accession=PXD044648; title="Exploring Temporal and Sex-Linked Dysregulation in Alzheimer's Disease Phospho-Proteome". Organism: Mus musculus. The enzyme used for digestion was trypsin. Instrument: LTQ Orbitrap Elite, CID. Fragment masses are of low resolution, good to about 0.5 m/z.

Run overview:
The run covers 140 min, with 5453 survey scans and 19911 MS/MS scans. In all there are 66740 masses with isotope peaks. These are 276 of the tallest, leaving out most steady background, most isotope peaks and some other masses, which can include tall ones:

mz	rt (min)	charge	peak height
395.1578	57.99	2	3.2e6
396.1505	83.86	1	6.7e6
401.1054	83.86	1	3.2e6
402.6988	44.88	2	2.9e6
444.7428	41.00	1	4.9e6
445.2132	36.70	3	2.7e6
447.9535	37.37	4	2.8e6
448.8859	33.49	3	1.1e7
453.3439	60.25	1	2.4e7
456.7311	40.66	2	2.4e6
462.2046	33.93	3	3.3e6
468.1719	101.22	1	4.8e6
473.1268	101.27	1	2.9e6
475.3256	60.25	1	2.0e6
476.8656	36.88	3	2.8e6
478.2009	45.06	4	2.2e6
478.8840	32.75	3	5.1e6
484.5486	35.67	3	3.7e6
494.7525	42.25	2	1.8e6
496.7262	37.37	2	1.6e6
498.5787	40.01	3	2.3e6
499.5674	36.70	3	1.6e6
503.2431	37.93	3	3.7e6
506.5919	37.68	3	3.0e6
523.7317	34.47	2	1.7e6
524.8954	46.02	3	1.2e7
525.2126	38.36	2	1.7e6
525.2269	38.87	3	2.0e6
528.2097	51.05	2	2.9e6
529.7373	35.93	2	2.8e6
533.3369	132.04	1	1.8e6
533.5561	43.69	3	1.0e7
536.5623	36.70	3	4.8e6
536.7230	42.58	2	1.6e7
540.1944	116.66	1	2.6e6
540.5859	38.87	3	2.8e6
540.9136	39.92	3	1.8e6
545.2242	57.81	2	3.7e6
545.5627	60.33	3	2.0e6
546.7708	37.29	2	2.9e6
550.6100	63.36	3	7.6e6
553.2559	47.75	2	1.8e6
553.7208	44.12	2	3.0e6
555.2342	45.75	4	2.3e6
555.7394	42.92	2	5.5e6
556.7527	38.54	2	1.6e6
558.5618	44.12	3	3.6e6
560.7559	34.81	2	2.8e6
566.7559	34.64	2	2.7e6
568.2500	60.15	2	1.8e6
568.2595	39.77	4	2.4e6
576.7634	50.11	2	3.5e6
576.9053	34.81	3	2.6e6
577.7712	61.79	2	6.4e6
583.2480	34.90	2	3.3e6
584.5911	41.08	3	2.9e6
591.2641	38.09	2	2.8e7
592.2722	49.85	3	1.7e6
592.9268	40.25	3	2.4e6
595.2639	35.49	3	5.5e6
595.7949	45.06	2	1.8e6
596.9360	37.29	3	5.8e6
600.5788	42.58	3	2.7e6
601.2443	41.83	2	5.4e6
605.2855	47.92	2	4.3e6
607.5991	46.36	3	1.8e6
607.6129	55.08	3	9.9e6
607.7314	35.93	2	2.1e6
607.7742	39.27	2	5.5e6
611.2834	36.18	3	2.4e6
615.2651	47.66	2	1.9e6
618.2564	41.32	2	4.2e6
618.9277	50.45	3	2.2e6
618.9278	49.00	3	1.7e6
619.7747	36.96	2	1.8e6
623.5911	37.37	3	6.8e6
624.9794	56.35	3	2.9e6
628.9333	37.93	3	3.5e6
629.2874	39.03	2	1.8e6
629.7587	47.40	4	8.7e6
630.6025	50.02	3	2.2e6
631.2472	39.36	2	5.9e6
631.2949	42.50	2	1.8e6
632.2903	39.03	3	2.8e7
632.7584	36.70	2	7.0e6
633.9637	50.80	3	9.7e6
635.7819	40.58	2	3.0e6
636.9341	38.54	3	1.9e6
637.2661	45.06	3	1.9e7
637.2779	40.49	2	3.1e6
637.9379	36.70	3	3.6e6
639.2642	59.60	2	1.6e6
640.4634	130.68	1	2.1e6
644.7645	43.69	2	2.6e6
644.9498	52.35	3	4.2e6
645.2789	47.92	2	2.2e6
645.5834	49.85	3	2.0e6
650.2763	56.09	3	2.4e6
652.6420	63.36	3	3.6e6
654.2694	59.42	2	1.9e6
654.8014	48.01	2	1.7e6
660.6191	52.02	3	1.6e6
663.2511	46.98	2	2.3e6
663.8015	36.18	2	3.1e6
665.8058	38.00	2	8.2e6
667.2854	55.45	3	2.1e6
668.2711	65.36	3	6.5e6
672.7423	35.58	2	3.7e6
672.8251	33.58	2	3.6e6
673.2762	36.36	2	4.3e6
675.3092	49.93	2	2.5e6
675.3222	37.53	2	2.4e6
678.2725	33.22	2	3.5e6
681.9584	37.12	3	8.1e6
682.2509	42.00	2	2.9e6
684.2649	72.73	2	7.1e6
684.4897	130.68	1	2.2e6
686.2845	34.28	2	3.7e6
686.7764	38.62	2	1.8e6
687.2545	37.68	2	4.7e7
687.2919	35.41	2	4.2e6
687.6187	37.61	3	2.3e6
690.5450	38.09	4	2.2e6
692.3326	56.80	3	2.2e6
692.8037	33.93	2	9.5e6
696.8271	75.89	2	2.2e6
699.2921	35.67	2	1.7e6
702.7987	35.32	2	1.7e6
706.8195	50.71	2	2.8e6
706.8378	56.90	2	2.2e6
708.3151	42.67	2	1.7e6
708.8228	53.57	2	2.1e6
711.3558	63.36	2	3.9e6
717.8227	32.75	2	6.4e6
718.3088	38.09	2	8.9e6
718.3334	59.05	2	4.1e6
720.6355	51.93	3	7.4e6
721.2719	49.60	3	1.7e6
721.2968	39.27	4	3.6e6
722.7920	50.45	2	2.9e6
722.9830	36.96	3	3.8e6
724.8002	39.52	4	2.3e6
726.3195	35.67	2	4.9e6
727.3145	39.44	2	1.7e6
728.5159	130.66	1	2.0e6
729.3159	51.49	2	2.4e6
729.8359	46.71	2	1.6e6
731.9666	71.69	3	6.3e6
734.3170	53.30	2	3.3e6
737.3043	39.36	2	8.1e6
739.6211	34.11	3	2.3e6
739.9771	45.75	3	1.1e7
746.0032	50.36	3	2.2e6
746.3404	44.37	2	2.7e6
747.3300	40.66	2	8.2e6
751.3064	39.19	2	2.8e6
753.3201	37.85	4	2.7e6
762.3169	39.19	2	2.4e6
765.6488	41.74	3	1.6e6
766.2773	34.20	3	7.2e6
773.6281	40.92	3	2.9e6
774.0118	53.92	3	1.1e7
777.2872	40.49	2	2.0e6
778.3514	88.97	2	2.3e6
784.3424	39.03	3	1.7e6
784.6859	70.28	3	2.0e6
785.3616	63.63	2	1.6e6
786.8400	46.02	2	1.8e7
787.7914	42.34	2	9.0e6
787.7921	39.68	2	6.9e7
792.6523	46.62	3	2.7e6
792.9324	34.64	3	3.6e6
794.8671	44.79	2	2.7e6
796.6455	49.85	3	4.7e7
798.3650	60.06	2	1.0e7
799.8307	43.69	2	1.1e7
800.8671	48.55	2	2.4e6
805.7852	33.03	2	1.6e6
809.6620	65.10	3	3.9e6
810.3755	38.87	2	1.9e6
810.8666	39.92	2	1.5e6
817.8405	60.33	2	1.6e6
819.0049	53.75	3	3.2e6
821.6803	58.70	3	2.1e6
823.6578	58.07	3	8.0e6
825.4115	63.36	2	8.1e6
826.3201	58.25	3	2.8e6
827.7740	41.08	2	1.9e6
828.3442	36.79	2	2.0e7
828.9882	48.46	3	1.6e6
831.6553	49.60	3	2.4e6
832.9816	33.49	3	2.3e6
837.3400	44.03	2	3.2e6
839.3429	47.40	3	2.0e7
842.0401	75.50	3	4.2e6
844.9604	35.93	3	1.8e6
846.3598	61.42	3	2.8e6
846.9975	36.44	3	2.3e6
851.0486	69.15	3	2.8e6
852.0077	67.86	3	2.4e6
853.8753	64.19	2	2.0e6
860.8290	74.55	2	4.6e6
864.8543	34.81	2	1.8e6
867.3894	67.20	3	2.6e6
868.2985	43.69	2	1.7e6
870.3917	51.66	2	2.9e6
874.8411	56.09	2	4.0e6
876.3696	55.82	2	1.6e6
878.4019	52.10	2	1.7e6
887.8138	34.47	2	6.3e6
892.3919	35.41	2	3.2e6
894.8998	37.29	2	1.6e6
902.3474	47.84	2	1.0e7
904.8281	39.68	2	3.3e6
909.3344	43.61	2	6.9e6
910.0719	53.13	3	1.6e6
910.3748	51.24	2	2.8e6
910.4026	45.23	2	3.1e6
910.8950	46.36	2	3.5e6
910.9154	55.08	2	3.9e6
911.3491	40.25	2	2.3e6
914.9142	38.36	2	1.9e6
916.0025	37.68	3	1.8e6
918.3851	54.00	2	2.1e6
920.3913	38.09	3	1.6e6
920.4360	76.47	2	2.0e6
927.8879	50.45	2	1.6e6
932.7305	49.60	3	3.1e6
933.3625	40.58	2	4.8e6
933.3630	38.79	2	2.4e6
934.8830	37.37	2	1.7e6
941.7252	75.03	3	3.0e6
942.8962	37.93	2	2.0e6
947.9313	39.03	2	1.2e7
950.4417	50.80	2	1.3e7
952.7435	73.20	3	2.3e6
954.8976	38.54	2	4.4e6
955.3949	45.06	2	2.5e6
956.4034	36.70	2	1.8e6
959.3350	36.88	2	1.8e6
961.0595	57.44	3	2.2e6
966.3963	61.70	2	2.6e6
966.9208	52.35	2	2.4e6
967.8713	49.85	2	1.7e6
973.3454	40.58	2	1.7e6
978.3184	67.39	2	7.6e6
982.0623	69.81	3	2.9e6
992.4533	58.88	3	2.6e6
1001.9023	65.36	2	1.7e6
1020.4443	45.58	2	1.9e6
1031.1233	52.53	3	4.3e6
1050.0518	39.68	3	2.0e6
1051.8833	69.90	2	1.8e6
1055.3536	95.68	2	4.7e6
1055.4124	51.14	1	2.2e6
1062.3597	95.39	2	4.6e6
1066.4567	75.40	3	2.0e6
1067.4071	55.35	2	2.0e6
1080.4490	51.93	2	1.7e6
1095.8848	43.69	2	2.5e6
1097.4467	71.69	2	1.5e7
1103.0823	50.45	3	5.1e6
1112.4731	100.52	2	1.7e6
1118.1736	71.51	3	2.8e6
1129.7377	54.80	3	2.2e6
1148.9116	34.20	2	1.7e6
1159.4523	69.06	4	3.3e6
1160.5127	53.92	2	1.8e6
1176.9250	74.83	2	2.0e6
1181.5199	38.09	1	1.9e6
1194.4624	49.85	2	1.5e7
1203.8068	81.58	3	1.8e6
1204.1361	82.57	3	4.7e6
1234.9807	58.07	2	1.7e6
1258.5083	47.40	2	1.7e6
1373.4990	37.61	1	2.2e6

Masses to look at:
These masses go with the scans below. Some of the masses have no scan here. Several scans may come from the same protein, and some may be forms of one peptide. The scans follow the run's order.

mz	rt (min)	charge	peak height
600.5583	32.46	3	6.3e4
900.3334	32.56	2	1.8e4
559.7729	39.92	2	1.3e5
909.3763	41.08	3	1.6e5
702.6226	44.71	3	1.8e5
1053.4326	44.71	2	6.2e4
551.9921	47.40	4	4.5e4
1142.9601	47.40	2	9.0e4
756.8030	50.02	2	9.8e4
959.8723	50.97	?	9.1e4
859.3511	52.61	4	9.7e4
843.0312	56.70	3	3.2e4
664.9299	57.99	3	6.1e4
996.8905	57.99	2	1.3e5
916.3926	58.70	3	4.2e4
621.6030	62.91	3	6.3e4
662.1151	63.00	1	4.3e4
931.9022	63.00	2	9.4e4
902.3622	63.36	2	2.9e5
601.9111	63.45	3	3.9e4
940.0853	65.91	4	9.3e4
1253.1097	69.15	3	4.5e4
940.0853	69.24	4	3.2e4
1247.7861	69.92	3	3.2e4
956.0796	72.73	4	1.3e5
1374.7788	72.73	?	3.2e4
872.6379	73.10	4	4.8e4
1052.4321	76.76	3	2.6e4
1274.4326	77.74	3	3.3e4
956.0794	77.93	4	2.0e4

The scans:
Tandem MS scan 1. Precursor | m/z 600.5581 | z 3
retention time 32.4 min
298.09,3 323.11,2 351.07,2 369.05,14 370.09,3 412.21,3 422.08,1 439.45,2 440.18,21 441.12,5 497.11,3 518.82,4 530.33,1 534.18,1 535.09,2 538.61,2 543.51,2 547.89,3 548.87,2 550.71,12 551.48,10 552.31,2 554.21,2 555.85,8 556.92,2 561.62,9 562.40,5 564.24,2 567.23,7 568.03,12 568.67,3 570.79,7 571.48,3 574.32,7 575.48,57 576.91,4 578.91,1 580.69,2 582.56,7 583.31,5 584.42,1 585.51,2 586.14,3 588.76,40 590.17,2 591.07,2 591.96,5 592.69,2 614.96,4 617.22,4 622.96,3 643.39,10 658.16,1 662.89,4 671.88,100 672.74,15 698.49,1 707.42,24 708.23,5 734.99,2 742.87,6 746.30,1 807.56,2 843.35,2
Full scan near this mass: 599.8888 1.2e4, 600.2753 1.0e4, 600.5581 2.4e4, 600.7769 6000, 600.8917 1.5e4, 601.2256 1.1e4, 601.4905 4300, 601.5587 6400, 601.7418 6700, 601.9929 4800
Peptide: EGEAAGGDHETESTS[Phospho]DK
Conf.: possible
Close rivals: EGEAAGGDHETEST[Phospho]SDK - unlikely; EGEAAGGDHETES[Phospho]TSDK - unlikely
The site of the modification is ambiguous.
Protein: Phosphatidate cytidylyltransferase 1 (Cds1, P98191)
Interpreted peaks under the best match:
* 298.09 = b3-H2O
* 369.05 = b4-H2O
* 370.09 = b4-H2O 13C
* 440.18 = b5-H2O
* 441.12 = b5-H2O 13C
* 568.03 = precursor-H3PO4+++
* 614.96 = y10++
* 617.22 = y5
* 622.96 = y12-H3PO4++
* 643.39 = y11++
* 671.88 = y12++
* 707.42 = y13++
* 742.87 = y14++

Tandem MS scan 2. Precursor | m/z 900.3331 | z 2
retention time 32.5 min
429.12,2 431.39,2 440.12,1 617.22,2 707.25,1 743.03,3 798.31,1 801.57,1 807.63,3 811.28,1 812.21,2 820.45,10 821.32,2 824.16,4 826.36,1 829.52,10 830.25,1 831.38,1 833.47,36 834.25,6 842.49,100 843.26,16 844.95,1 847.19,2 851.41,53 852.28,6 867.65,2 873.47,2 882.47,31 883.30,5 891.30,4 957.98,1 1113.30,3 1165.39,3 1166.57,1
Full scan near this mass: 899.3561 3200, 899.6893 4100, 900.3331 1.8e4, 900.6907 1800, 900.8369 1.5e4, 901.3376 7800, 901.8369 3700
Peptide: EGEAAGGDHETESTS[Phospho]DK
Conf.: possible
Close rivals: EGEAAGGDHETES[Phospho]TSDK - unlikely; EGEAAGGDHETEST[Phospho]SDK - unlikely
The site of the modification is ambiguous.
Protein: Phosphatidate cytidylyltransferase 1 (Cds1, P98191)
Interpreted peaks under the best match:
* 617.22 = y5
* 743.03 = y14++
* 824.16 = b9
* 851.41 = precursor-H3PO4++
* 891.30 = precursor-H2O++
* 1113.30 = y9
* 1165.39 = b12-H2O
* 1166.57 = b12-H2O 13C

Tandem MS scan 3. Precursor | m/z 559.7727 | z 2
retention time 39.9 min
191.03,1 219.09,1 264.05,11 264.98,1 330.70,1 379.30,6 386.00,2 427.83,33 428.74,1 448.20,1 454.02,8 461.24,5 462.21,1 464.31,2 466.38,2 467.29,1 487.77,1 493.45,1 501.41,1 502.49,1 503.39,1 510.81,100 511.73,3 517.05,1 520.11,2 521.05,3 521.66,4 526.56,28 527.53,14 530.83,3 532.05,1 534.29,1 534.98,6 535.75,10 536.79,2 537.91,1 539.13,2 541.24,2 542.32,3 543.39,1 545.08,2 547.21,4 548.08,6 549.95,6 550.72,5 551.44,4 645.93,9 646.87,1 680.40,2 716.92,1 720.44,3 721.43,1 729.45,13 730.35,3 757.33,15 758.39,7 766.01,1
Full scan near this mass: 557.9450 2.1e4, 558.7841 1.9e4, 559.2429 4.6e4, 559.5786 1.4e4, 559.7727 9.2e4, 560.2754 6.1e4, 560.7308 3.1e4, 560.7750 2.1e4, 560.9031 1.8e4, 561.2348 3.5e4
Peptide: S[Phospho]PPPPPPPPR
Conf.: unlikely
Protein: Sickle tail protein (Skt, A2AQ25), if the peptide is right
Interpreted peaks:
* 264.05 = b3-H3PO4
* 379.30 = y7++
* 427.83 = y8++
* 466.38 = y4
* 510.81 = precursor-H3PO4++
* 757.33 = y7
* 758.39 = y7 13C

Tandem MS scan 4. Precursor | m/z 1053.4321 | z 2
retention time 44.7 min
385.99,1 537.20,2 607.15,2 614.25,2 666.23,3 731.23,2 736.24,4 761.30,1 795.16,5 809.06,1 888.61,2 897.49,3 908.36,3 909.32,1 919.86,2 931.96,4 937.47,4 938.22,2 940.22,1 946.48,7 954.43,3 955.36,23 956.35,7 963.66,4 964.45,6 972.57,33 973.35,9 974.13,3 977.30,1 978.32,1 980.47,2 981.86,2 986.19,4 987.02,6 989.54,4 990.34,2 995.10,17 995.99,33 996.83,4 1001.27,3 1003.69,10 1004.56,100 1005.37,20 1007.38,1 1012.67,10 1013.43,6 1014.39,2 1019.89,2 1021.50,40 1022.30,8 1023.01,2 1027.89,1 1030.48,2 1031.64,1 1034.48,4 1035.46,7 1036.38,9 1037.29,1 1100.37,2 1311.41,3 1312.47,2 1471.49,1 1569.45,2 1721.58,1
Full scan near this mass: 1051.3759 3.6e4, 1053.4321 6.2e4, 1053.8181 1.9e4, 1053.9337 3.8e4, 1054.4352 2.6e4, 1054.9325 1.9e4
Peptide: NRDVEM[Oxidation]GNS[Phospho]VIEENEM[Oxidation]K
Conf.: confident
Protein: Excitatory amino acid transporter 1 (Slc1a3, P56564)
Interpreted peaks:
* 537.20 = y4
* 614.25 = b5
* 666.23 = y5
* 736.24 = b13-H3PO4++
* 795.16 = y6
* 908.36 = y7
* 909.32 = y7 13C
* 989.54 = y8-H2O
* 1001.27 = b9-H3PO4
* 1004.56 = precursor-H3PO4++
* 1100.37 = b10-H3PO4
* 1311.41 = b11
* 1312.47 = b11 13C

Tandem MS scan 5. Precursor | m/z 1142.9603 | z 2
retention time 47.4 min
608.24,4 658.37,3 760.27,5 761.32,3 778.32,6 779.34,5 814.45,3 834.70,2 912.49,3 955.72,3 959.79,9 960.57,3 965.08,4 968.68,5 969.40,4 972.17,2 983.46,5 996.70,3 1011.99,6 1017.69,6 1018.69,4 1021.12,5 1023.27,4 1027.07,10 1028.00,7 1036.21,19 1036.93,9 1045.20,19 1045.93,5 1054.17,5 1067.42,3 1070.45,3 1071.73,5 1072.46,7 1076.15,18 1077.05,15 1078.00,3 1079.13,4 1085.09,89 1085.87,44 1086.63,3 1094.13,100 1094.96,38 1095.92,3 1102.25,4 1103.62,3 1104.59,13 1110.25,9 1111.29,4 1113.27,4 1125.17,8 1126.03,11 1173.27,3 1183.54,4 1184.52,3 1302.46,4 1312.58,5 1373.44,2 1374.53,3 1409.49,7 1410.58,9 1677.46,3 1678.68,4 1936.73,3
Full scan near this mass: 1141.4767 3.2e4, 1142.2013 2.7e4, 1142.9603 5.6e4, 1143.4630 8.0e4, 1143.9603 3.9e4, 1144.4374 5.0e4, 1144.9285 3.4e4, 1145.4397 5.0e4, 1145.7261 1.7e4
Peptide: NHPGSDTS[Phospho]PEAEASS[Phospho]GGGGVALK
Conf.: possible
Close rivals: NHPGSDTS[Phospho]PEAEAS[Phospho]SGGGGVALK - unlikely; NHPGSDT[Phospho]SPEAEASS[Phospho]GGGGVALK - unlikely; NHPGSDT[Phospho]SPEAEAS[Phospho]SGGGGVALK - unlikely
The site of the modification is ambiguous.
Protein: Large neutral amino acids transporter small subunit 2 (Slc7a8, Q9QXW9)
Interpreted peaks under the best match:
* 608.24 = b6
* 658.37 = y8
* 778.32 = b8-H3PO4
* 814.45 = y10-H3PO4
* 912.49 = y10
* 959.79 = y20-H2O++
* 983.46 = y11
* 1021.12 = b22-H3PO4++
* 1036.93 = y22-H3PO4++
* 1094.13 = precursor-H3PO4++
* 1102.25 = b10
* 1173.27 = b11
* 1183.54 = y13
* 1184.52 = y13 13C
* 1302.46 = b12
* 1312.58 = y14
* 1373.44 = b13
* 1409.49 = y15

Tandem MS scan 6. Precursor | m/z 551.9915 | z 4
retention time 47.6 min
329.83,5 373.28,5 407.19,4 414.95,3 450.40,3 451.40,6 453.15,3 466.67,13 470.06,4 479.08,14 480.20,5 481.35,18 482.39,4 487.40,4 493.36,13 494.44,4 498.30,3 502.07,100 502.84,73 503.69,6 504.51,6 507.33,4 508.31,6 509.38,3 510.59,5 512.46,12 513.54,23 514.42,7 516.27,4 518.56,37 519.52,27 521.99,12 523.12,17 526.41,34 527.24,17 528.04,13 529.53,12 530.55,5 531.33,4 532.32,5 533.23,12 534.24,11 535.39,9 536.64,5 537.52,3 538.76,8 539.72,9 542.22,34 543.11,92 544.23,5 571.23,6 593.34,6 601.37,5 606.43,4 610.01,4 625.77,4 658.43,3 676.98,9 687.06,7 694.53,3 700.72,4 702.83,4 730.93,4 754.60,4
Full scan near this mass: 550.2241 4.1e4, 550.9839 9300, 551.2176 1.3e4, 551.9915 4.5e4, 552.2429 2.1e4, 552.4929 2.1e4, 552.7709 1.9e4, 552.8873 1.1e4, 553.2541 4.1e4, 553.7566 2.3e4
Peptide: NHPGSDTS[Phospho]PEAEASSGGGGVALK
Conf.: likely
Close rivals: NHPGSDT[Phospho]SPEAEASSGGGGVALK - unlikely; NHPGS[Phospho]DTSPEAEASSGGGGVALK - unlikely
The site of the modification is ambiguous.
Protein: Large neutral amino acids transporter small subunit 2 (Slc7a8, Q9QXW9)
Interpreted peaks under the best match:
* 493.36 = b5
* 494.44 = b5 13C
* 526.41 = y6-H2O
* 601.37 = y7
* 658.43 = y8

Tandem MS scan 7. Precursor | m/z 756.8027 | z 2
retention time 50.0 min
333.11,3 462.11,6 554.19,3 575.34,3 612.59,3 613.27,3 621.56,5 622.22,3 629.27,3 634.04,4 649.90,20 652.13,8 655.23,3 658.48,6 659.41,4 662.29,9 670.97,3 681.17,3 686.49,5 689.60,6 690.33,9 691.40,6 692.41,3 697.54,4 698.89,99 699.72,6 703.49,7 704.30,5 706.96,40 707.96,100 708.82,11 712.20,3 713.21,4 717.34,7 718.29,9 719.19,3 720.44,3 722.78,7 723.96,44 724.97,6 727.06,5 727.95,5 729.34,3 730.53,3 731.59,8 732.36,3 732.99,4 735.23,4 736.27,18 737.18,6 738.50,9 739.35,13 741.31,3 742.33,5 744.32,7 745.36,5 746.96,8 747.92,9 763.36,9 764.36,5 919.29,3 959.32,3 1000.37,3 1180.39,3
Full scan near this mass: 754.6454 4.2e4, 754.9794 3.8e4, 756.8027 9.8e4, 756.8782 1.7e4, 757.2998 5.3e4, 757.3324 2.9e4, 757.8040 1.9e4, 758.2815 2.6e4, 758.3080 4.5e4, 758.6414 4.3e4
Peptide: TAS[Phospho]GSS[Phospho]VTSLEGTR
Conf.: possible
Close rivals: TAS[Phospho]GS[Phospho]SVTSLEGTR - unlikely; TASGS[Phospho]S[Phospho]VTSLEGTR - unlikely; T[Phospho]ASGSS[Phospho]VTSLEGTR - unlikely
The site of the modification is ambiguous.
Protein: Protein NDRG1 (Ndrg1, Q62433), if the peptide is right
Interpreted peaks under the best match:
* 333.11 = y3
* 462.11 = y4
* 575.34 = y5
* 652.13 = b7-H3PO4
* 662.29 = y6
* 707.96 = precursor-H3PO4++
* 747.92 = precursor-H2O++
* 763.36 = y7
* 764.36 = y7 13C
* 1180.39 = b11

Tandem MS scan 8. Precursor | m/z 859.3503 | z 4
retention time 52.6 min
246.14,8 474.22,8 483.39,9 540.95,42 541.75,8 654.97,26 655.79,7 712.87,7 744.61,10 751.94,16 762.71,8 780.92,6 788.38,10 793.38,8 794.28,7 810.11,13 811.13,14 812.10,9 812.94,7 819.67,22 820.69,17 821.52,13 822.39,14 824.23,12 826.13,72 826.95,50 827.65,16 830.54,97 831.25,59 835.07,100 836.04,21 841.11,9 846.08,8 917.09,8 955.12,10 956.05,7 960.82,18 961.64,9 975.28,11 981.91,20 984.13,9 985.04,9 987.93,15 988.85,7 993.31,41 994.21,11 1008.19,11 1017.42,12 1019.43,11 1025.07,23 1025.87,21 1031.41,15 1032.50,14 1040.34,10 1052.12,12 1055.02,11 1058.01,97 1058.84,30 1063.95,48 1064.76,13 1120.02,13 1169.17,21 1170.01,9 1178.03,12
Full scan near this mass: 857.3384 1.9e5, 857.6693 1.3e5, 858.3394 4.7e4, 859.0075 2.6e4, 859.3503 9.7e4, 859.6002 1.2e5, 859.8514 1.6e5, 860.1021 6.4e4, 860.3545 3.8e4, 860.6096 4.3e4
Peptide: EGEAAGGDHETESTS[Phospho]DKETDIDDRYGDLDAR
Conf.: likely
Close rivals: EGEAAGGDHETES[Phospho]TSDKETDIDDRYGDLDAR - unlikely; EGEAAGGDHET[Phospho]ESTSDKETDIDDRYGDLDAR - unlikely; EGEAAGGDHETEST[Phospho]SDKETDIDDRYGDLDAR - unlikely
The site of the modification is ambiguous.
Protein: Phosphatidate cytidylyltransferase 1 (Cds1, P98191)
Interpreted peaks under the best match:
* 246.14 = y2
* 474.22 = y4
* 483.39 = y8++
* 540.95 = y9++
* 654.97 = y11++
* 824.23 = b9
* 827.65 = b16++ or y14++
* 835.07 = precursor-H3PO4++++
* 987.93 = b27+++
* 993.31 = y26+++
* 1055.02 = b20-H2O++ or b30-H3PO4+++
* 1063.95 = b20++ or b29+++
* 1169.17 = b22-H2O++
* 1178.03 = b22++

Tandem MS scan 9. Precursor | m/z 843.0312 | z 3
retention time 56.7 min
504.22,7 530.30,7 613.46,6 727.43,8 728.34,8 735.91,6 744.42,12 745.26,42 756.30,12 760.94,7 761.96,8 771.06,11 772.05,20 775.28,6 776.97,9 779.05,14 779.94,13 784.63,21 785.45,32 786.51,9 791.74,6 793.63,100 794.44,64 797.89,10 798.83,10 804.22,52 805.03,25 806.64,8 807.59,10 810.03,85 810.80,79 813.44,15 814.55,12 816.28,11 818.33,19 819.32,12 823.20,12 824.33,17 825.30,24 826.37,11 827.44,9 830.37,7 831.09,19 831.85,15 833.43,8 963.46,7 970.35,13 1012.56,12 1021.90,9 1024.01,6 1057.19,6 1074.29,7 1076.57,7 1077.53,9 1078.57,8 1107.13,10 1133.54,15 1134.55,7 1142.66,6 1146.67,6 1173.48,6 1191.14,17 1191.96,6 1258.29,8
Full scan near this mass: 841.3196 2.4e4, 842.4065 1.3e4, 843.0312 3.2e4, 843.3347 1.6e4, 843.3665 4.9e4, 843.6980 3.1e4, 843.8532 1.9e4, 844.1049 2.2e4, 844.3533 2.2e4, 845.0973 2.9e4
Peptide: GDAAGDKLELSEDS[Phospho]PNSEQELDK
Conf.: probable
Close rivals: GDAAGDKLELS[Phospho]EDSPNSEQELDK - unlikely
The site of the modification is ambiguous.
Protein: Sickle tail protein (Skt, A2AQ25)
Interpreted peaks under the best match:
* 504.22 = y4
* 530.30 = y9++
* 728.34 = b8
* 735.91 = y12++
* 744.42 = y6-NH3
* 810.03 = precursor-H3PO4+++
* 824.33 = y22+++
* 830.37 = y7-H2O
* 963.46 = b19-H3PO4++
* 970.35 = b10
* 1107.13 = y19++
* 1133.54 = b21++ or y20-H2O++
* 1191.14 = b22++

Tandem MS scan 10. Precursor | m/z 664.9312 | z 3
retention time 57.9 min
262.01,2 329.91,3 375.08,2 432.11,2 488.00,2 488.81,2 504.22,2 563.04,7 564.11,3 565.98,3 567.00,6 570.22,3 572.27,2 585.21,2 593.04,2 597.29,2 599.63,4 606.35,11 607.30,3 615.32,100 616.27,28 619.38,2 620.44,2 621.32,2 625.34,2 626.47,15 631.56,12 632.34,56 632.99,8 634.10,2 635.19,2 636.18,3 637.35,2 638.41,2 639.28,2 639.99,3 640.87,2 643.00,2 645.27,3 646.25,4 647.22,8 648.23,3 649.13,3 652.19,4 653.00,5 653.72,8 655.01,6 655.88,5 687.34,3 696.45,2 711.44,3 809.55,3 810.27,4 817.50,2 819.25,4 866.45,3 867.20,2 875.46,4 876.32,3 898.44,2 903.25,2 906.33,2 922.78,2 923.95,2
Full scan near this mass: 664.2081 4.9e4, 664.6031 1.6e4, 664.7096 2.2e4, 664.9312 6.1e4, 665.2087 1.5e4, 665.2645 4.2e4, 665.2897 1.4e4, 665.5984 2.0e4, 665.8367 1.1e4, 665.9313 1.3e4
Peptide: LELSEDS[Phospho]PNS[Phospho]EQELDK
Conf.: confident
Protein: Sickle tail protein (Skt, A2AQ25)
Interpreted peaks:
* 262.01 = y2
* 570.22 = y9++
* 615.32 = y5-NH3
* 616.27 = y5-NH3 13C
* 653.72 = y10++
* 687.34 = b6
* 711.44 = y11++
* 817.50 = b14-H3PO4++
* 819.25 = y13++

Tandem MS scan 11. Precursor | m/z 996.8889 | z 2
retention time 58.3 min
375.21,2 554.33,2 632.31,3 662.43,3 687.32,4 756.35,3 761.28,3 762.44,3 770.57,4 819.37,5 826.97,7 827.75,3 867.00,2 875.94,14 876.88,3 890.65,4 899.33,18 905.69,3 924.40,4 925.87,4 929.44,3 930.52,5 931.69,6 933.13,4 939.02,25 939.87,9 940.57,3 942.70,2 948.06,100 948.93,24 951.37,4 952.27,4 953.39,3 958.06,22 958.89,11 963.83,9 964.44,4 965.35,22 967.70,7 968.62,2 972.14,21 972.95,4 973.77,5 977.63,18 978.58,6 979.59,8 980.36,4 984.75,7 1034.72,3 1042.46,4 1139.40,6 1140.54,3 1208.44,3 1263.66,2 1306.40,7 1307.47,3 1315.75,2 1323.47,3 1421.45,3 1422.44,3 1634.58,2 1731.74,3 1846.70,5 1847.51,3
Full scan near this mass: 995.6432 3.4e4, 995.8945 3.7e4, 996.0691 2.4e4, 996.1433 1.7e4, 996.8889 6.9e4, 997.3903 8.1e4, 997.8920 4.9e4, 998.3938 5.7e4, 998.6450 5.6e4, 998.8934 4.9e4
Peptide: LELSEDS[Phospho]PNS[Phospho]EQELDK
Conf.: confident
Protein: Sickle tail protein (Skt, A2AQ25)
Interpreted peaks:
* 375.21 = y3
* 554.33 = b5-H2O
* 632.31 = y5
* 662.43 = y11-H3PO4++
* 687.32 = b6
* 756.35 = b7-H3PO4
* 761.28 = y6
* 819.37 = y13++
* 826.97 = y14-H3PO4++
* 875.94 = y14++
* 948.06 = precursor-H3PO4++
* 951.37 = b8
* 1042.46 = y8
* 1139.40 = y9
* 1140.54 = y9 13C
* 1208.44 = y10-H3PO4
* 1263.66 = b11-H3PO4
* 1306.40 = y10
* 1307.47 = y10 13C
* 1323.47 = y11-H3PO4
* 1421.45 = y11
* 1422.44 = y11 13C
* 1731.74 = b14
* 1846.70 = b15
* 1847.51 = b15 13C

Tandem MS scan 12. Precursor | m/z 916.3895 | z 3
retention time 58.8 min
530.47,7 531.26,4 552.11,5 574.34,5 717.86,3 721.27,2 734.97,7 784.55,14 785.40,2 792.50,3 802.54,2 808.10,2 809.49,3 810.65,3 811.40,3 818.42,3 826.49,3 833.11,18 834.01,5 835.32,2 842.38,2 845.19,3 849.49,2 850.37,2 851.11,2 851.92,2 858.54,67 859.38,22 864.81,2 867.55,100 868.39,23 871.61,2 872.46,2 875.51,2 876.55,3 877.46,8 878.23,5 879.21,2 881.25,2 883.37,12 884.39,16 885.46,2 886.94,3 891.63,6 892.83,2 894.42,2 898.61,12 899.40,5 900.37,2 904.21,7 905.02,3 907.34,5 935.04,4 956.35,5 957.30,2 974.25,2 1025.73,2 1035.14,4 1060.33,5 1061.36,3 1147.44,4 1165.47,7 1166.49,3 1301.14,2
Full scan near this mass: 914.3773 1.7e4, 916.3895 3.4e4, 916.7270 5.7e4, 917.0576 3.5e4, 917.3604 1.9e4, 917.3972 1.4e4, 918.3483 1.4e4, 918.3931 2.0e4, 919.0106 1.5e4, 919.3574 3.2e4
Peptide: QS[Phospho]PQSASLTFGEGTESPGGQSC[Carbamidomethyl]QQAK
Conf.: possible
Close rivals: QSPQSAS[Phospho]LTFGEGTESPGGQSC[Carbamidomethyl]QQAK - unlikely; QSPQS[Phospho]ASLTFGEGTESPGGQSC[Carbamidomethyl]QQAK - unlikely
The site of the modification is ambiguous.
Protein: FERM, ARHGEF and pleckstrin domain-containing protein 1 (Farp1, F8VPU2)
Interpreted peaks under the best match:
* 717.86 = y14++
* 721.27 = y6
* 935.04 = y18++
* 1035.14 = y20++
* 1147.44 = y11

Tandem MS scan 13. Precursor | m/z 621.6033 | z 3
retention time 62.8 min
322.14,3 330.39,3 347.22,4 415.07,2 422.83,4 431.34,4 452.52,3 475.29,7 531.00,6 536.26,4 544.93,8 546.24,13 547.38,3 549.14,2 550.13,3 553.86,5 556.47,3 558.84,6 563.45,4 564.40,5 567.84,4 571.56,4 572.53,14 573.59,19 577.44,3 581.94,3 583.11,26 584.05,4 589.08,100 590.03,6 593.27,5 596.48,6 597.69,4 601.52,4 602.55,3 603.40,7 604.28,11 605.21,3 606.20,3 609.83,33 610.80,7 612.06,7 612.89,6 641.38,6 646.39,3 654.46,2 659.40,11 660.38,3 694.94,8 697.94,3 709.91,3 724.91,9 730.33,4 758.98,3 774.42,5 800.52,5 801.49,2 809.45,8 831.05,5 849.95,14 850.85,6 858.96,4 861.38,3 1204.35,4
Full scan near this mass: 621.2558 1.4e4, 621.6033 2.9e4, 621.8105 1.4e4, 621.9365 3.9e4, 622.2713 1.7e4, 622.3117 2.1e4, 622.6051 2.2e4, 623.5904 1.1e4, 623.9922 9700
Peptide: GQGTAS[Phospho]PGS[Phospho]VSDLAQTVK
Conf.: probable
Protein: Adenylate cyclase type 9 (Adcy9, P51830)
Interpreted peaks:
* 347.22 = y3
* 415.07 = b5
* 475.29 = y4
* 546.24 = y5
* 547.38 = y5 13C
* 589.08 = precursor-H3PO4+++
* 659.40 = y6 or b13++
* 694.94 = b14++
* 709.91 = b15-H3PO4++
* 724.91 = y13++
* 774.42 = y7
* 849.95 = b17-H2O++
* 861.38 = y8
* 1204.35 = b12

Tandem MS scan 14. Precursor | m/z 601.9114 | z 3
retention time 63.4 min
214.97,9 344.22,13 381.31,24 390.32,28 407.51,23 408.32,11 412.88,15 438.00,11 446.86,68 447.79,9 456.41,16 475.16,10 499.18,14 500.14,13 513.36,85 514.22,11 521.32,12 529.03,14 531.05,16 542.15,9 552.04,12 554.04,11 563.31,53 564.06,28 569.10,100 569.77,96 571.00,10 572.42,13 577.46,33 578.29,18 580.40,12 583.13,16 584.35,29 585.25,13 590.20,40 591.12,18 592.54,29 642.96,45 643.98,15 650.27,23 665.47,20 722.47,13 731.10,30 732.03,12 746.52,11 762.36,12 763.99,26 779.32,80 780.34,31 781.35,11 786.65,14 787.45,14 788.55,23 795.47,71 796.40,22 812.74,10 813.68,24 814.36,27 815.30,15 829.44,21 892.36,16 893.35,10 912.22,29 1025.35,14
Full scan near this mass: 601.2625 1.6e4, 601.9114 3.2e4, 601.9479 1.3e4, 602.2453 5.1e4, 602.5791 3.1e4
Peptide: DVEMGNS[Phospho]VIEENEMK
Conf.: confident
Protein: Excitatory amino acid transporter 1 (Slc1a3, P56564)
Interpreted peaks:
* 214.97 = b2
* 344.22 = b3
* 390.32 = y6++ or y3-NH3
* 446.86 = y7++
* 475.16 = b4
* 513.36 = b9++
* 521.32 = y4
* 529.03 = b10-H3PO4++
* 577.46 = b10++
* 650.27 = y5
* 665.47 = y11++
* 731.10 = y12++
* 746.52 = y13-H3PO4++
* 763.99 = b13++
* 779.32 = y6
* 780.34 = y6 13C
* 795.47 = y13++
* 814.36 = b8-H3PO4
* 815.30 = b8-H3PO4 13C
* 829.44 = b14++
* 892.36 = y7
* 893.35 = y7 13C
* 912.22 = b8
* 1025.35 = b9

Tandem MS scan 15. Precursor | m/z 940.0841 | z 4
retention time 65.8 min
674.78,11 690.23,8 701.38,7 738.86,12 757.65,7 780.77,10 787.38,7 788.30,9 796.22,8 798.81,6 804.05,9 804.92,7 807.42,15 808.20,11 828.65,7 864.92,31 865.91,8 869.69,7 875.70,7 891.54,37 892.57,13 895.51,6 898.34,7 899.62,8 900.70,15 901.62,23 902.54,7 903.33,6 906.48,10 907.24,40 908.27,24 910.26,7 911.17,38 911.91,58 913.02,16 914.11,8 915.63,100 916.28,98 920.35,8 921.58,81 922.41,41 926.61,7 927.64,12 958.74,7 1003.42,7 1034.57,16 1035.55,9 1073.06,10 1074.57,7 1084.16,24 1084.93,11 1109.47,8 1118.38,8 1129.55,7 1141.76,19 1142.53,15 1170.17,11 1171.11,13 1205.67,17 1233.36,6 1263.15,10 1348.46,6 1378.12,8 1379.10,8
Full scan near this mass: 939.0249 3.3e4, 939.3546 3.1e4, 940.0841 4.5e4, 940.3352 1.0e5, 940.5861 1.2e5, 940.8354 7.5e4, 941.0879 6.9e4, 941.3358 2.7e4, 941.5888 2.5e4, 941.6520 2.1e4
Peptide: FSEM[Oxidation]M[Oxidation]DHMGGDEDVDLPEVDGADDDSQDS[Phospho]DDEK
Conf.: possible
Close rivals: FSEM[Oxidation]MDHM[Oxidation]GGDEDVDLPEVDGADDDSQDS[Phospho]DDEK - unlikely; FSEMM[Oxidation]DHM[Oxidation]GGDEDVDLPEVDGADDDSQDS[Phospho]DDEK - unlikely
The site of the modification is ambiguous.
Protein: Prostaglandin E synthase 3 (Ptges3, Q9R0Q7)
Interpreted peaks under the best match:
* 674.78 = y11++
* 690.23 = y6-H3PO4
* 738.86 = y13++
* 788.30 = y6
* 796.22 = y14++
* 807.42 = b14++
* 864.92 = b15++
* 898.34 = y7-H2O
* 915.63 = precursor-H3PO4++++
* 916.28 = y7
* 921.58 = b16++
* 958.74 = y17++
* 1003.42 = y8
* 1034.57 = b18++
* 1073.06 = y19++
* 1084.16 = b19++
* 1118.38 = y9
* 1141.76 = b20++
* 1170.17 = b21++
* 1205.67 = b22++
* 1233.36 = y10
* 1263.15 = b23++
* 1348.46 = y11
* 1378.12 = b25++

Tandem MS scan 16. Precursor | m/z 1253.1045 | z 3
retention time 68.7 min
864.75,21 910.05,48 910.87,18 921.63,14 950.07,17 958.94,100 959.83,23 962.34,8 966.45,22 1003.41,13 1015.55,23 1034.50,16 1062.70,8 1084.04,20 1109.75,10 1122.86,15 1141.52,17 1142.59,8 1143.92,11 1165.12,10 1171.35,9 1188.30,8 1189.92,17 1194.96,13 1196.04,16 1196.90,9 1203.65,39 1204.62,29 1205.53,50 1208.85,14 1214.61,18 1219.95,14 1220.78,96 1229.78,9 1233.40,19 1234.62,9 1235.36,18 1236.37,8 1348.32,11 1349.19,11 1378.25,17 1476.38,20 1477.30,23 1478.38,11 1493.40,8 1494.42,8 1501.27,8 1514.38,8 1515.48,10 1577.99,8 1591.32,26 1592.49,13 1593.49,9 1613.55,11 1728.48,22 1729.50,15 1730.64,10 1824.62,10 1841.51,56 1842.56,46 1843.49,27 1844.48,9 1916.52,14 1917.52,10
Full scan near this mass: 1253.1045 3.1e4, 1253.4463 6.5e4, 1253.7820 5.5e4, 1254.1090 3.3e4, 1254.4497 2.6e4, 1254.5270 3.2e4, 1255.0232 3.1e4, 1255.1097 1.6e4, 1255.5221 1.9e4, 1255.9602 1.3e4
Peptide: FSEM[Oxidation]MDHM[Oxidation]GGDEDVDLPEVDGADDDSQDS[Phospho]DDEK
Conf.: unlikely
Close rivals: FSEMM[Oxidation]DHM[Oxidation]GGDEDVDLPEVDGADDDSQDS[Phospho]DDEK - unlikely; FSEM[Oxidation]M[Oxidation]DHMGGDEDVDLPEVDGADDDSQDS[Phospho]DDEK - unlikely; FSEM[Oxidation]MDHM[Oxidation]GGDEDVDLPEVDGADDDS[Phospho]QDSDDEK - unlikely
The site of the modification is ambiguous.
Protein: Prostaglandin E synthase 3 (Ptges3, Q9R0Q7)
Interpreted peaks under the best match:
* 864.75 = b15++
* 910.05 = y16++ or y17-H3PO4++
* 921.63 = b16++
* 958.94 = y17++
* 966.45 = y18-H3PO4++
* 1003.41 = y8
* 1015.55 = y18++
* 1034.50 = b18++
* 1084.04 = b19++
* 1122.86 = y20++
* 1141.52 = b20++
* 1205.53 = b22++
* 1220.78 = precursor-H3PO4+++
* 1233.40 = y10
* 1348.32 = y11
* 1349.19 = y11 13C
* 1378.25 = b25++ or y13-H3PO4
* 1476.38 = y13
* 1493.40 = y14-H3PO4
* 1494.42 = y14-H3PO4 13C
* 1501.27 = y27++
* 1514.38 = b13
* 1577.99 = b29-H3PO4++
* 1591.32 = y14
* 1613.55 = b14
* 1728.48 = b15
* 1729.50 = b15 13C
* 1841.51 = b16
* 1842.56 = b16 13C
* 1916.52 = y17
* 1917.52 = y17 13C

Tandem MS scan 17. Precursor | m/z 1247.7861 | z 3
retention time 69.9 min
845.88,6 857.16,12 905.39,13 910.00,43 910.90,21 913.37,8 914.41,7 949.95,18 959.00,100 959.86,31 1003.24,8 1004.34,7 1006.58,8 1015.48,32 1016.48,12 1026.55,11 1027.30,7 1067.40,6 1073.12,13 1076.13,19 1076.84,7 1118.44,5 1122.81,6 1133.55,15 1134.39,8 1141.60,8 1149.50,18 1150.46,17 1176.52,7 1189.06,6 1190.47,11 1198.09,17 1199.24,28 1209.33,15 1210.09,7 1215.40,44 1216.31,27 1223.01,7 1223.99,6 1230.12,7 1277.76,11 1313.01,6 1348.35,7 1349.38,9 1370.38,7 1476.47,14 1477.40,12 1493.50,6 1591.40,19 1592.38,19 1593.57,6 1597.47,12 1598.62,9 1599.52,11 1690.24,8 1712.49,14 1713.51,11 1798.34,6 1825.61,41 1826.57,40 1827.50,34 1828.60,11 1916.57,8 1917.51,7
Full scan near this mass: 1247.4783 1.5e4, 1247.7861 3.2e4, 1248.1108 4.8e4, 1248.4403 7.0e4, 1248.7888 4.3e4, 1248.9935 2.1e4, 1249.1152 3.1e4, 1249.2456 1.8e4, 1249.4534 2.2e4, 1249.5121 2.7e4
Peptide: FSEMMDHM[Oxidation]GGDEDVDLPEVDGADDDSQDS[Phospho]DDEK
Conf.: possible
Close rivals: FSEM[Oxidation]MDHMGGDEDVDLPEVDGADDDSQDS[Phospho]DDEK - unlikely; FSEMM[Oxidation]DHMGGDEDVDLPEVDGADDDSQDS[Phospho]DDEK - unlikely; FSEMMDHM[Oxidation]GGDEDVDLPEVDGADDDS[Phospho]QDSDDEK - unlikely
The site of the modification is ambiguous.
Protein: Prostaglandin E synthase 3 (Ptges3, Q9R0Q7)
Interpreted peaks under the best match:
* 845.88 = y15++
* 857.16 = b15++
* 905.39 = y8-H3PO4
* 910.00 = y17-H3PO4++ or y16++
* 913.37 = b16++
* 949.95 = y17-H2O++
* 959.00 = y17++
* 1003.24 = y8
* 1015.48 = y18++
* 1026.55 = b18++
* 1073.12 = y19++
* 1076.13 = b19++
* 1118.44 = y9
* 1133.55 = b20++
* 1215.40 = precursor-H3PO4+++
* 1348.35 = y11
* 1476.47 = y13
* 1493.50 = y14-H3PO4
* 1591.40 = y14
* 1592.38 = y14 13C
* 1597.47 = b14
* 1598.62 = b14 13C
* 1712.49 = b15
* 1713.51 = b15 13C
* 1798.34 = b32++
* 1825.61 = b16
* 1826.57 = b16 13C
* 1916.57 = y17
* 1917.51 = y17 13C

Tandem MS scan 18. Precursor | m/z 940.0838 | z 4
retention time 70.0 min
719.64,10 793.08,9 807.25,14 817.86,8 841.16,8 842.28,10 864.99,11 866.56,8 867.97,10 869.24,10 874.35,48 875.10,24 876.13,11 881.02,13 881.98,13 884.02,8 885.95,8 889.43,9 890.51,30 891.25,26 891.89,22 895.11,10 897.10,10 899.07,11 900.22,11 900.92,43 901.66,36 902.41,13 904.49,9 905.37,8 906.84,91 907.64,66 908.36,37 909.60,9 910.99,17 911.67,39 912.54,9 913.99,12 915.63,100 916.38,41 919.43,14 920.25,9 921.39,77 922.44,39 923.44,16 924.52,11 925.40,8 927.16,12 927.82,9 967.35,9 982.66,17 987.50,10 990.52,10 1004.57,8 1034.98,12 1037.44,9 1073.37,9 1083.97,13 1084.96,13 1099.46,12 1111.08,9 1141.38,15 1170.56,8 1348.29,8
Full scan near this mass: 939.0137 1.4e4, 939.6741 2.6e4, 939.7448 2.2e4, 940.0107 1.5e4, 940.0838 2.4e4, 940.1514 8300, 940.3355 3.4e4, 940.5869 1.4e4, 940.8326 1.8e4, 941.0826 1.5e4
Peptide: FSEM[Oxidation]MDHM[Oxidation]GGDEDVDLPEVDGADDDSQDS[Phospho]DDEK
Conf.: unlikely
Close rivals: FSEMM[Oxidation]DHM[Oxidation]GGDEDVDLPEVDGADDDSQDS[Phospho]DDEK - unlikely; FSEM[Oxidation]M[Oxidation]DHMGGDEDVDLPEVDGADDDSQDS[Phospho]DDEK - unlikely; FSEM[Oxidation]M[Oxidation]DHMGGDEDVDLPEVDGADDDS[Phospho]QDSDDEK - unlikely
The site of the modification is ambiguous.
Protein: Prostaglandin E synthase 3 (Ptges3, Q9R0Q7)
Interpreted peaks under the best match:
* 807.25 = b14++
* 864.99 = b15++
* 915.63 = precursor-H3PO4++++
* 921.39 = b16++
* 1083.97 = b19++
* 1141.38 = b20++
* 1348.29 = y11

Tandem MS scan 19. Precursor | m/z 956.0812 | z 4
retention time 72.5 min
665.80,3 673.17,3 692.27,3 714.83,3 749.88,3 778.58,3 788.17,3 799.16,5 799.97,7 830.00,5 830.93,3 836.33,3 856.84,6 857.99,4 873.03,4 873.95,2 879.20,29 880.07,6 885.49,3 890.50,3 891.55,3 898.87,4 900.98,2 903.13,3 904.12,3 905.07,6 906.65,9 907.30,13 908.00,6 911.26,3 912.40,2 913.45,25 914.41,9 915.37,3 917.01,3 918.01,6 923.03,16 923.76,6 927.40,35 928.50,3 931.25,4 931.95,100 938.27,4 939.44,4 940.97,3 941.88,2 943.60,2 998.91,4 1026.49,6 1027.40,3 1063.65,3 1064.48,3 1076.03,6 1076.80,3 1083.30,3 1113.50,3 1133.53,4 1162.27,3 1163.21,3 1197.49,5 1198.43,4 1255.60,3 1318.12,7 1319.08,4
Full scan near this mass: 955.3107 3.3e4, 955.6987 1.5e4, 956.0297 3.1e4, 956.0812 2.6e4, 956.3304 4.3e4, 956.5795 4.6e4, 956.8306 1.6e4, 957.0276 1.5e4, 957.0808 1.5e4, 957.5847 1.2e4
Peptide: FSEM[Oxidation]MDHMGGDEDVDLPEVDGADDDS[Phospho]QDS[Phospho]DDEK
Conf.: unlikely
Close rivals: FSEMM[Oxidation]DHMGGDEDVDLPEVDGADDDS[Phospho]QDS[Phospho]DDEK - unlikely; FSEMMDHM[Oxidation]GGDEDVDLPEVDGADDDS[Phospho]QDS[Phospho]DDEK - unlikely
The site of the modification is ambiguous.
Protein: Prostaglandin E synthase 3 (Ptges3, Q9R0Q7)
Interpreted peaks under the best match:
* 673.17 = y5
* 788.17 = y6
* 913.45 = b16++
* 931.95 = precursor-H3PO4++++
* 1083.30 = y8

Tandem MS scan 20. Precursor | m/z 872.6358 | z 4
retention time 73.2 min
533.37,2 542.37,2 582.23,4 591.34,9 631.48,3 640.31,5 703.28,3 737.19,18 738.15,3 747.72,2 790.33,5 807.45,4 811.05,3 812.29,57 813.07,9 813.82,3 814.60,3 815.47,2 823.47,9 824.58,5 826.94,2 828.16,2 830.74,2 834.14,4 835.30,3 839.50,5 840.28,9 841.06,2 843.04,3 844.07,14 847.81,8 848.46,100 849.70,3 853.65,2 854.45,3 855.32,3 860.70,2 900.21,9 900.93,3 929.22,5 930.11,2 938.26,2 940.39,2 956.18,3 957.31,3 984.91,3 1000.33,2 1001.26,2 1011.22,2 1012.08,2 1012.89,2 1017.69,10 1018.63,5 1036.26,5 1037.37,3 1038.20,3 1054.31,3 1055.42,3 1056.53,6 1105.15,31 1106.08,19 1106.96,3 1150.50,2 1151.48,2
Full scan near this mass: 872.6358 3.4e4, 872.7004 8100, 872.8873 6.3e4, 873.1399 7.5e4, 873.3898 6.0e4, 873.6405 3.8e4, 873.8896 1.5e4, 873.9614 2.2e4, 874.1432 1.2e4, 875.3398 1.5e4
Peptide: not identified

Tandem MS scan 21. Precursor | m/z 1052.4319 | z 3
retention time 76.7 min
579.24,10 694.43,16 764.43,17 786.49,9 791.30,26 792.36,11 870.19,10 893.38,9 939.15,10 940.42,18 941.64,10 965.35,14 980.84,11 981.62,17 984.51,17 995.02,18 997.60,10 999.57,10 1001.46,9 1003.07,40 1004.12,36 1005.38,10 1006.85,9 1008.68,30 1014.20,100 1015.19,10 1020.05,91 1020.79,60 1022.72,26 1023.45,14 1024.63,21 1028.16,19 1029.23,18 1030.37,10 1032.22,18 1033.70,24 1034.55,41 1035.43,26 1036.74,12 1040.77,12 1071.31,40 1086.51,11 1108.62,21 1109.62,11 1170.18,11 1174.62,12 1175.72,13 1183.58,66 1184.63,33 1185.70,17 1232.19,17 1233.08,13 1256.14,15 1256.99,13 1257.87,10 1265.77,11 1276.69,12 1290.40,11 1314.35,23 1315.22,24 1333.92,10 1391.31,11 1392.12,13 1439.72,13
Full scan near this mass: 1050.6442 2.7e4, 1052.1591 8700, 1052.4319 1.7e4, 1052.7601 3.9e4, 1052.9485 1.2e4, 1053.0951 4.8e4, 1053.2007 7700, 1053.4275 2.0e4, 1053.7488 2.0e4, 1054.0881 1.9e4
Peptide: ESLAQGPDAATADELS[Phospho]SLGSDS[Phospho]EANGFAER
Conf.: unlikely
Close rivals: ESLAQGPDAATADELSS[Phospho]LGSDS[Phospho]EANGFAER - unlikely; ESLAQGPDAATADELS[Phospho]SLGS[Phospho]DSEANGFAER - unlikely; ESLAQGPDAATADELSS[Phospho]LGS[Phospho]DSEANGFAER - unlikely
The site of the modification is ambiguous.
Protein: TBC1 domain family member 10A (Tbc1d10a, P58802), if the peptide is right
Interpreted peaks under the best match:
* 579.24 = y5
* 764.43 = y7
* 870.19 = b18-H3PO4++
* 893.38 = y8
* 940.42 = b10
* 965.35 = y17++
* 999.57 = b21-H3PO4++
* 1020.05 = precursor-H3PO4+++
* 1022.72 = y18++
* 1023.45 = b11-H2O
* 1108.62 = y20++
* 1232.19 = b24++
* 1314.35 = y25++
* 1391.31 = b27++

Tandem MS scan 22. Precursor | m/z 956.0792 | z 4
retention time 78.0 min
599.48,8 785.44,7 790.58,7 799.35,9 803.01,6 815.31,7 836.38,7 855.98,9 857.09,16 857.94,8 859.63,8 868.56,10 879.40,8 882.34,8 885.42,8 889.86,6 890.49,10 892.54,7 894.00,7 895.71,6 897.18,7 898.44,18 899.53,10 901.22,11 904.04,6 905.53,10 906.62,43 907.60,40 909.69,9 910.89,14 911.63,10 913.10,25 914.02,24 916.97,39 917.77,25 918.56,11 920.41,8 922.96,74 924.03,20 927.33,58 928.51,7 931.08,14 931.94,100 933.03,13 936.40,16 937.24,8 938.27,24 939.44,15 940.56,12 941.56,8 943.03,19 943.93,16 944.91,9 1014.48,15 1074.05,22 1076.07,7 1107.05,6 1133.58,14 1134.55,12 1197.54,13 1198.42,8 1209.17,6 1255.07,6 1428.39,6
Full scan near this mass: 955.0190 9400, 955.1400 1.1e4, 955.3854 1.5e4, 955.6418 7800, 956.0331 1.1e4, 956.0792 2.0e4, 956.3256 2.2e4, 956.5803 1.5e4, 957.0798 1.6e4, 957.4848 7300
Peptide: FSEM[Oxidation]MDHMGGDEDVDLPEVDGADDDS[Phospho]QDS[Phospho]DDEK
Conf.: unlikely
Close rivals: FSEMM[Oxidation]DHMGGDEDVDLPEVDGADDDS[Phospho]QDS[Phospho]DDEK - unlikely; FSEMMDHM[Oxidation]GGDEDVDLPEVDGADDDS[Phospho]QDS[Phospho]DDEK - unlikely
The site of the modification is ambiguous.
Protein: Prostaglandin E synthase 3 (Ptges3, Q9R0Q7)
Interpreted peaks under the best match:
* 799.35 = b14++
* 836.38 = y14++
* 857.09 = b15++
* 931.94 = precursor-H3PO4++++
* 1076.07 = b19++
* 1133.58 = b20++
* 1197.54 = b22++
* 1255.07 = b23++
* 1428.39 = y11

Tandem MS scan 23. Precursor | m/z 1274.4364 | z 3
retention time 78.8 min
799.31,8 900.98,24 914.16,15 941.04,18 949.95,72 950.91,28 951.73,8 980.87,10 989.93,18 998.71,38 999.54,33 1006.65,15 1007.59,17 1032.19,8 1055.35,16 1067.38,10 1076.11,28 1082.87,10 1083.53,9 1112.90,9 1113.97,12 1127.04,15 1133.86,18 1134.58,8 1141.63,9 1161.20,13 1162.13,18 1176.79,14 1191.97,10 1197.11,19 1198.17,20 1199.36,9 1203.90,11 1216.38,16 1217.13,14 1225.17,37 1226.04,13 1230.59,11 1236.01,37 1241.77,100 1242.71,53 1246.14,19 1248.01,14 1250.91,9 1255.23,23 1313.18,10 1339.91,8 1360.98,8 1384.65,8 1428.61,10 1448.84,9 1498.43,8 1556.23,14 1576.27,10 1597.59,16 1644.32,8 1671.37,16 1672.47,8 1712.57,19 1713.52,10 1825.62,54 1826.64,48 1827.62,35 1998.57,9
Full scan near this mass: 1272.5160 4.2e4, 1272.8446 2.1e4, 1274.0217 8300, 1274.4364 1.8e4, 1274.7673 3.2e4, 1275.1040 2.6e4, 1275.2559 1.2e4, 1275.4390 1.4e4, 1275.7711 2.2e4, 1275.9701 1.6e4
Peptide: FSEM[Oxidation]MDHMGGDEDVDLPEVDGADDDS[Phospho]QDS[Phospho]DDEK
Conf.: unlikely
Close rivals: FSEMM[Oxidation]DHMGGDEDVDLPEVDGADDDS[Phospho]QDS[Phospho]DDEK - unlikely; FSEMMDHM[Oxidation]GGDEDVDLPEVDGADDDS[Phospho]QDS[Phospho]DDEK - unlikely
The site of the modification is ambiguous.
Protein: Prostaglandin E synthase 3 (Ptges3, Q9R0Q7)
Interpreted peaks under the best match:
* 799.31 = b14++
* 949.95 = y17-H3PO4++ or y16++
* 989.93 = y17-H2O++ or y27-H3PO4+++
* 998.71 = y17++
* 1055.35 = y18++
* 1076.11 = b19++
* 1112.90 = y19++
* 1133.86 = b20++
* 1162.13 = b21++
* 1241.77 = precursor-H3PO4+++
* 1246.14 = b23-H2O++
* 1255.23 = b23++
* 1360.98 = b25-H2O++
* 1498.43 = b13
* 1597.59 = b14
* 1671.37 = y14
* 1712.57 = b15
* 1713.52 = b15 13C
* 1825.62 = b16
* 1826.64 = b16 13C

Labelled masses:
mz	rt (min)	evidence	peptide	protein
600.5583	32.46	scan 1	EGEAAGGDHETESTS[Phospho]DK (site uncertain)	Cds1
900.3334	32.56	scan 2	EGEAAGGDHETESTS[Phospho]DK (site uncertain)	Cds1
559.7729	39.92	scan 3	S[Phospho]PPPPPPPPR (only a guess)	Skt, if the peptide is right
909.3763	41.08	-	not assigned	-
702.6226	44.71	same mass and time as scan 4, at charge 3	NRDVEM[Oxidation]GNS[Phospho]VIEENEM[Oxidation]K	Slc1a3
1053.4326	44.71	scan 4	NRDVEM[Oxidation]GNS[Phospho]VIEENEM[Oxidation]K	Slc1a3
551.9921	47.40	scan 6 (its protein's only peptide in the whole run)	NHPGSDTS[Phospho]PEAEASSGGGGVALK (site uncertain)	Slc7a8 (rests on one peptide)
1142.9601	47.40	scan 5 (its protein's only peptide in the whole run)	NHPGSDTS[Phospho]PEAEASS[Phospho]GGGGVALK (site uncertain)	Slc7a8 (rests on one peptide)
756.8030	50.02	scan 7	TAS[Phospho]GSS[Phospho]VTSLEGTR (only a guess)	Ndrg1, if the peptide is right
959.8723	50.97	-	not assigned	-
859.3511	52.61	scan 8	EGEAAGGDHETESTS[Phospho]DKETDIDDRYGDLDAR (site uncertain)	Cds1
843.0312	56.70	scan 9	GDAAGDKLELSEDS[Phospho]PNSEQELDK (site uncertain)	Skt
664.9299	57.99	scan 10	LELSEDS[Phospho]PNS[Phospho]EQELDK	Skt
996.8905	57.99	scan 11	LELSEDS[Phospho]PNS[Phospho]EQELDK	Skt
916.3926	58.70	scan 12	QS[Phospho]PQSASLTFGEGTESPGGQSC[Carbamidomethyl]QQAK (site uncertain)	Farp1
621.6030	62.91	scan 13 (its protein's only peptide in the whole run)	GQGTAS[Phospho]PGS[Phospho]VSDLAQTVK	Adcy9 (rests on one peptide)
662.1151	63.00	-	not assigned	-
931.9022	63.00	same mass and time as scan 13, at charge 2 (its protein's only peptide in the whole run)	GQGTAS[Phospho]PGS[Phospho]VSDLAQTVK	Adcy9 (rests on one peptide)
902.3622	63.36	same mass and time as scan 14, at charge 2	DVEMGNS[Phospho]VIEENEMK	Slc1a3
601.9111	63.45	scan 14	DVEMGNS[Phospho]VIEENEMK	Slc1a3
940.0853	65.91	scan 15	FSEM[Oxidation]M[Oxidation]DHMGGDEDVDLPEVDGADDDSQDS[Phospho]DDEK (site uncertain)	Ptges3
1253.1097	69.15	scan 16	FSEM[Oxidation]MDHM[Oxidation]GGDEDVDLPEVDGADDDSQDS[Phospho]DDEK (site uncertain)	Ptges3
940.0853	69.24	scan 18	FSEM[Oxidation]MDHM[Oxidation]GGDEDVDLPEVDGADDDSQDS[Phospho]DDEK (site uncertain)	Ptges3
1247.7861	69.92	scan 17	FSEMMDHM[Oxidation]GGDEDVDLPEVDGADDDSQDS[Phospho]DDEK (site uncertain)	Ptges3
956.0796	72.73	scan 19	FSEM[Oxidation]MDHMGGDEDVDLPEVDGADDDS[Phospho]QDS[Phospho]DDEK (site uncertain)	Ptges3
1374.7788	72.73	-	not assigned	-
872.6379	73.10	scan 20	not assigned	-
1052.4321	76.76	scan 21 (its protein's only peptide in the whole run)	ESLAQGPDAATADELS[Phospho]SLGSDS[Phospho]EANGFAER (only a guess)	Tbc1d10a, if the peptide is right (rests on one peptide)
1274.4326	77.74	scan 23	FSEM[Oxidation]MDHMGGDEDVDLPEVDGADDDS[Phospho]QDS[Phospho]DDEK (site uncertain)	Ptges3
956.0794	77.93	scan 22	FSEM[Oxidation]MDHMGGDEDVDLPEVDGADDDS[Phospho]QDS[Phospho]DDEK (site uncertain)	Ptges3

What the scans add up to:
- Scans 1, 2 and 8: 2 peptides of Phosphatidate cytidylyltransferase 1 (Cds1, P98191). These scans cover residues 23-53 of its 461 residues.
- Scans 4 and 14: 2 peptides of Excitatory amino acid transporter 1 (Slc1a3, P56564). These scans cover residues 504-520 of its 543 residues.
- Scans 9, 10 and 11: 2 peptides of Sickle tail protein (Skt, A2AQ25). These scans cover residues 1022-1044 of its 1946 residues. Scan 3 may belong here too.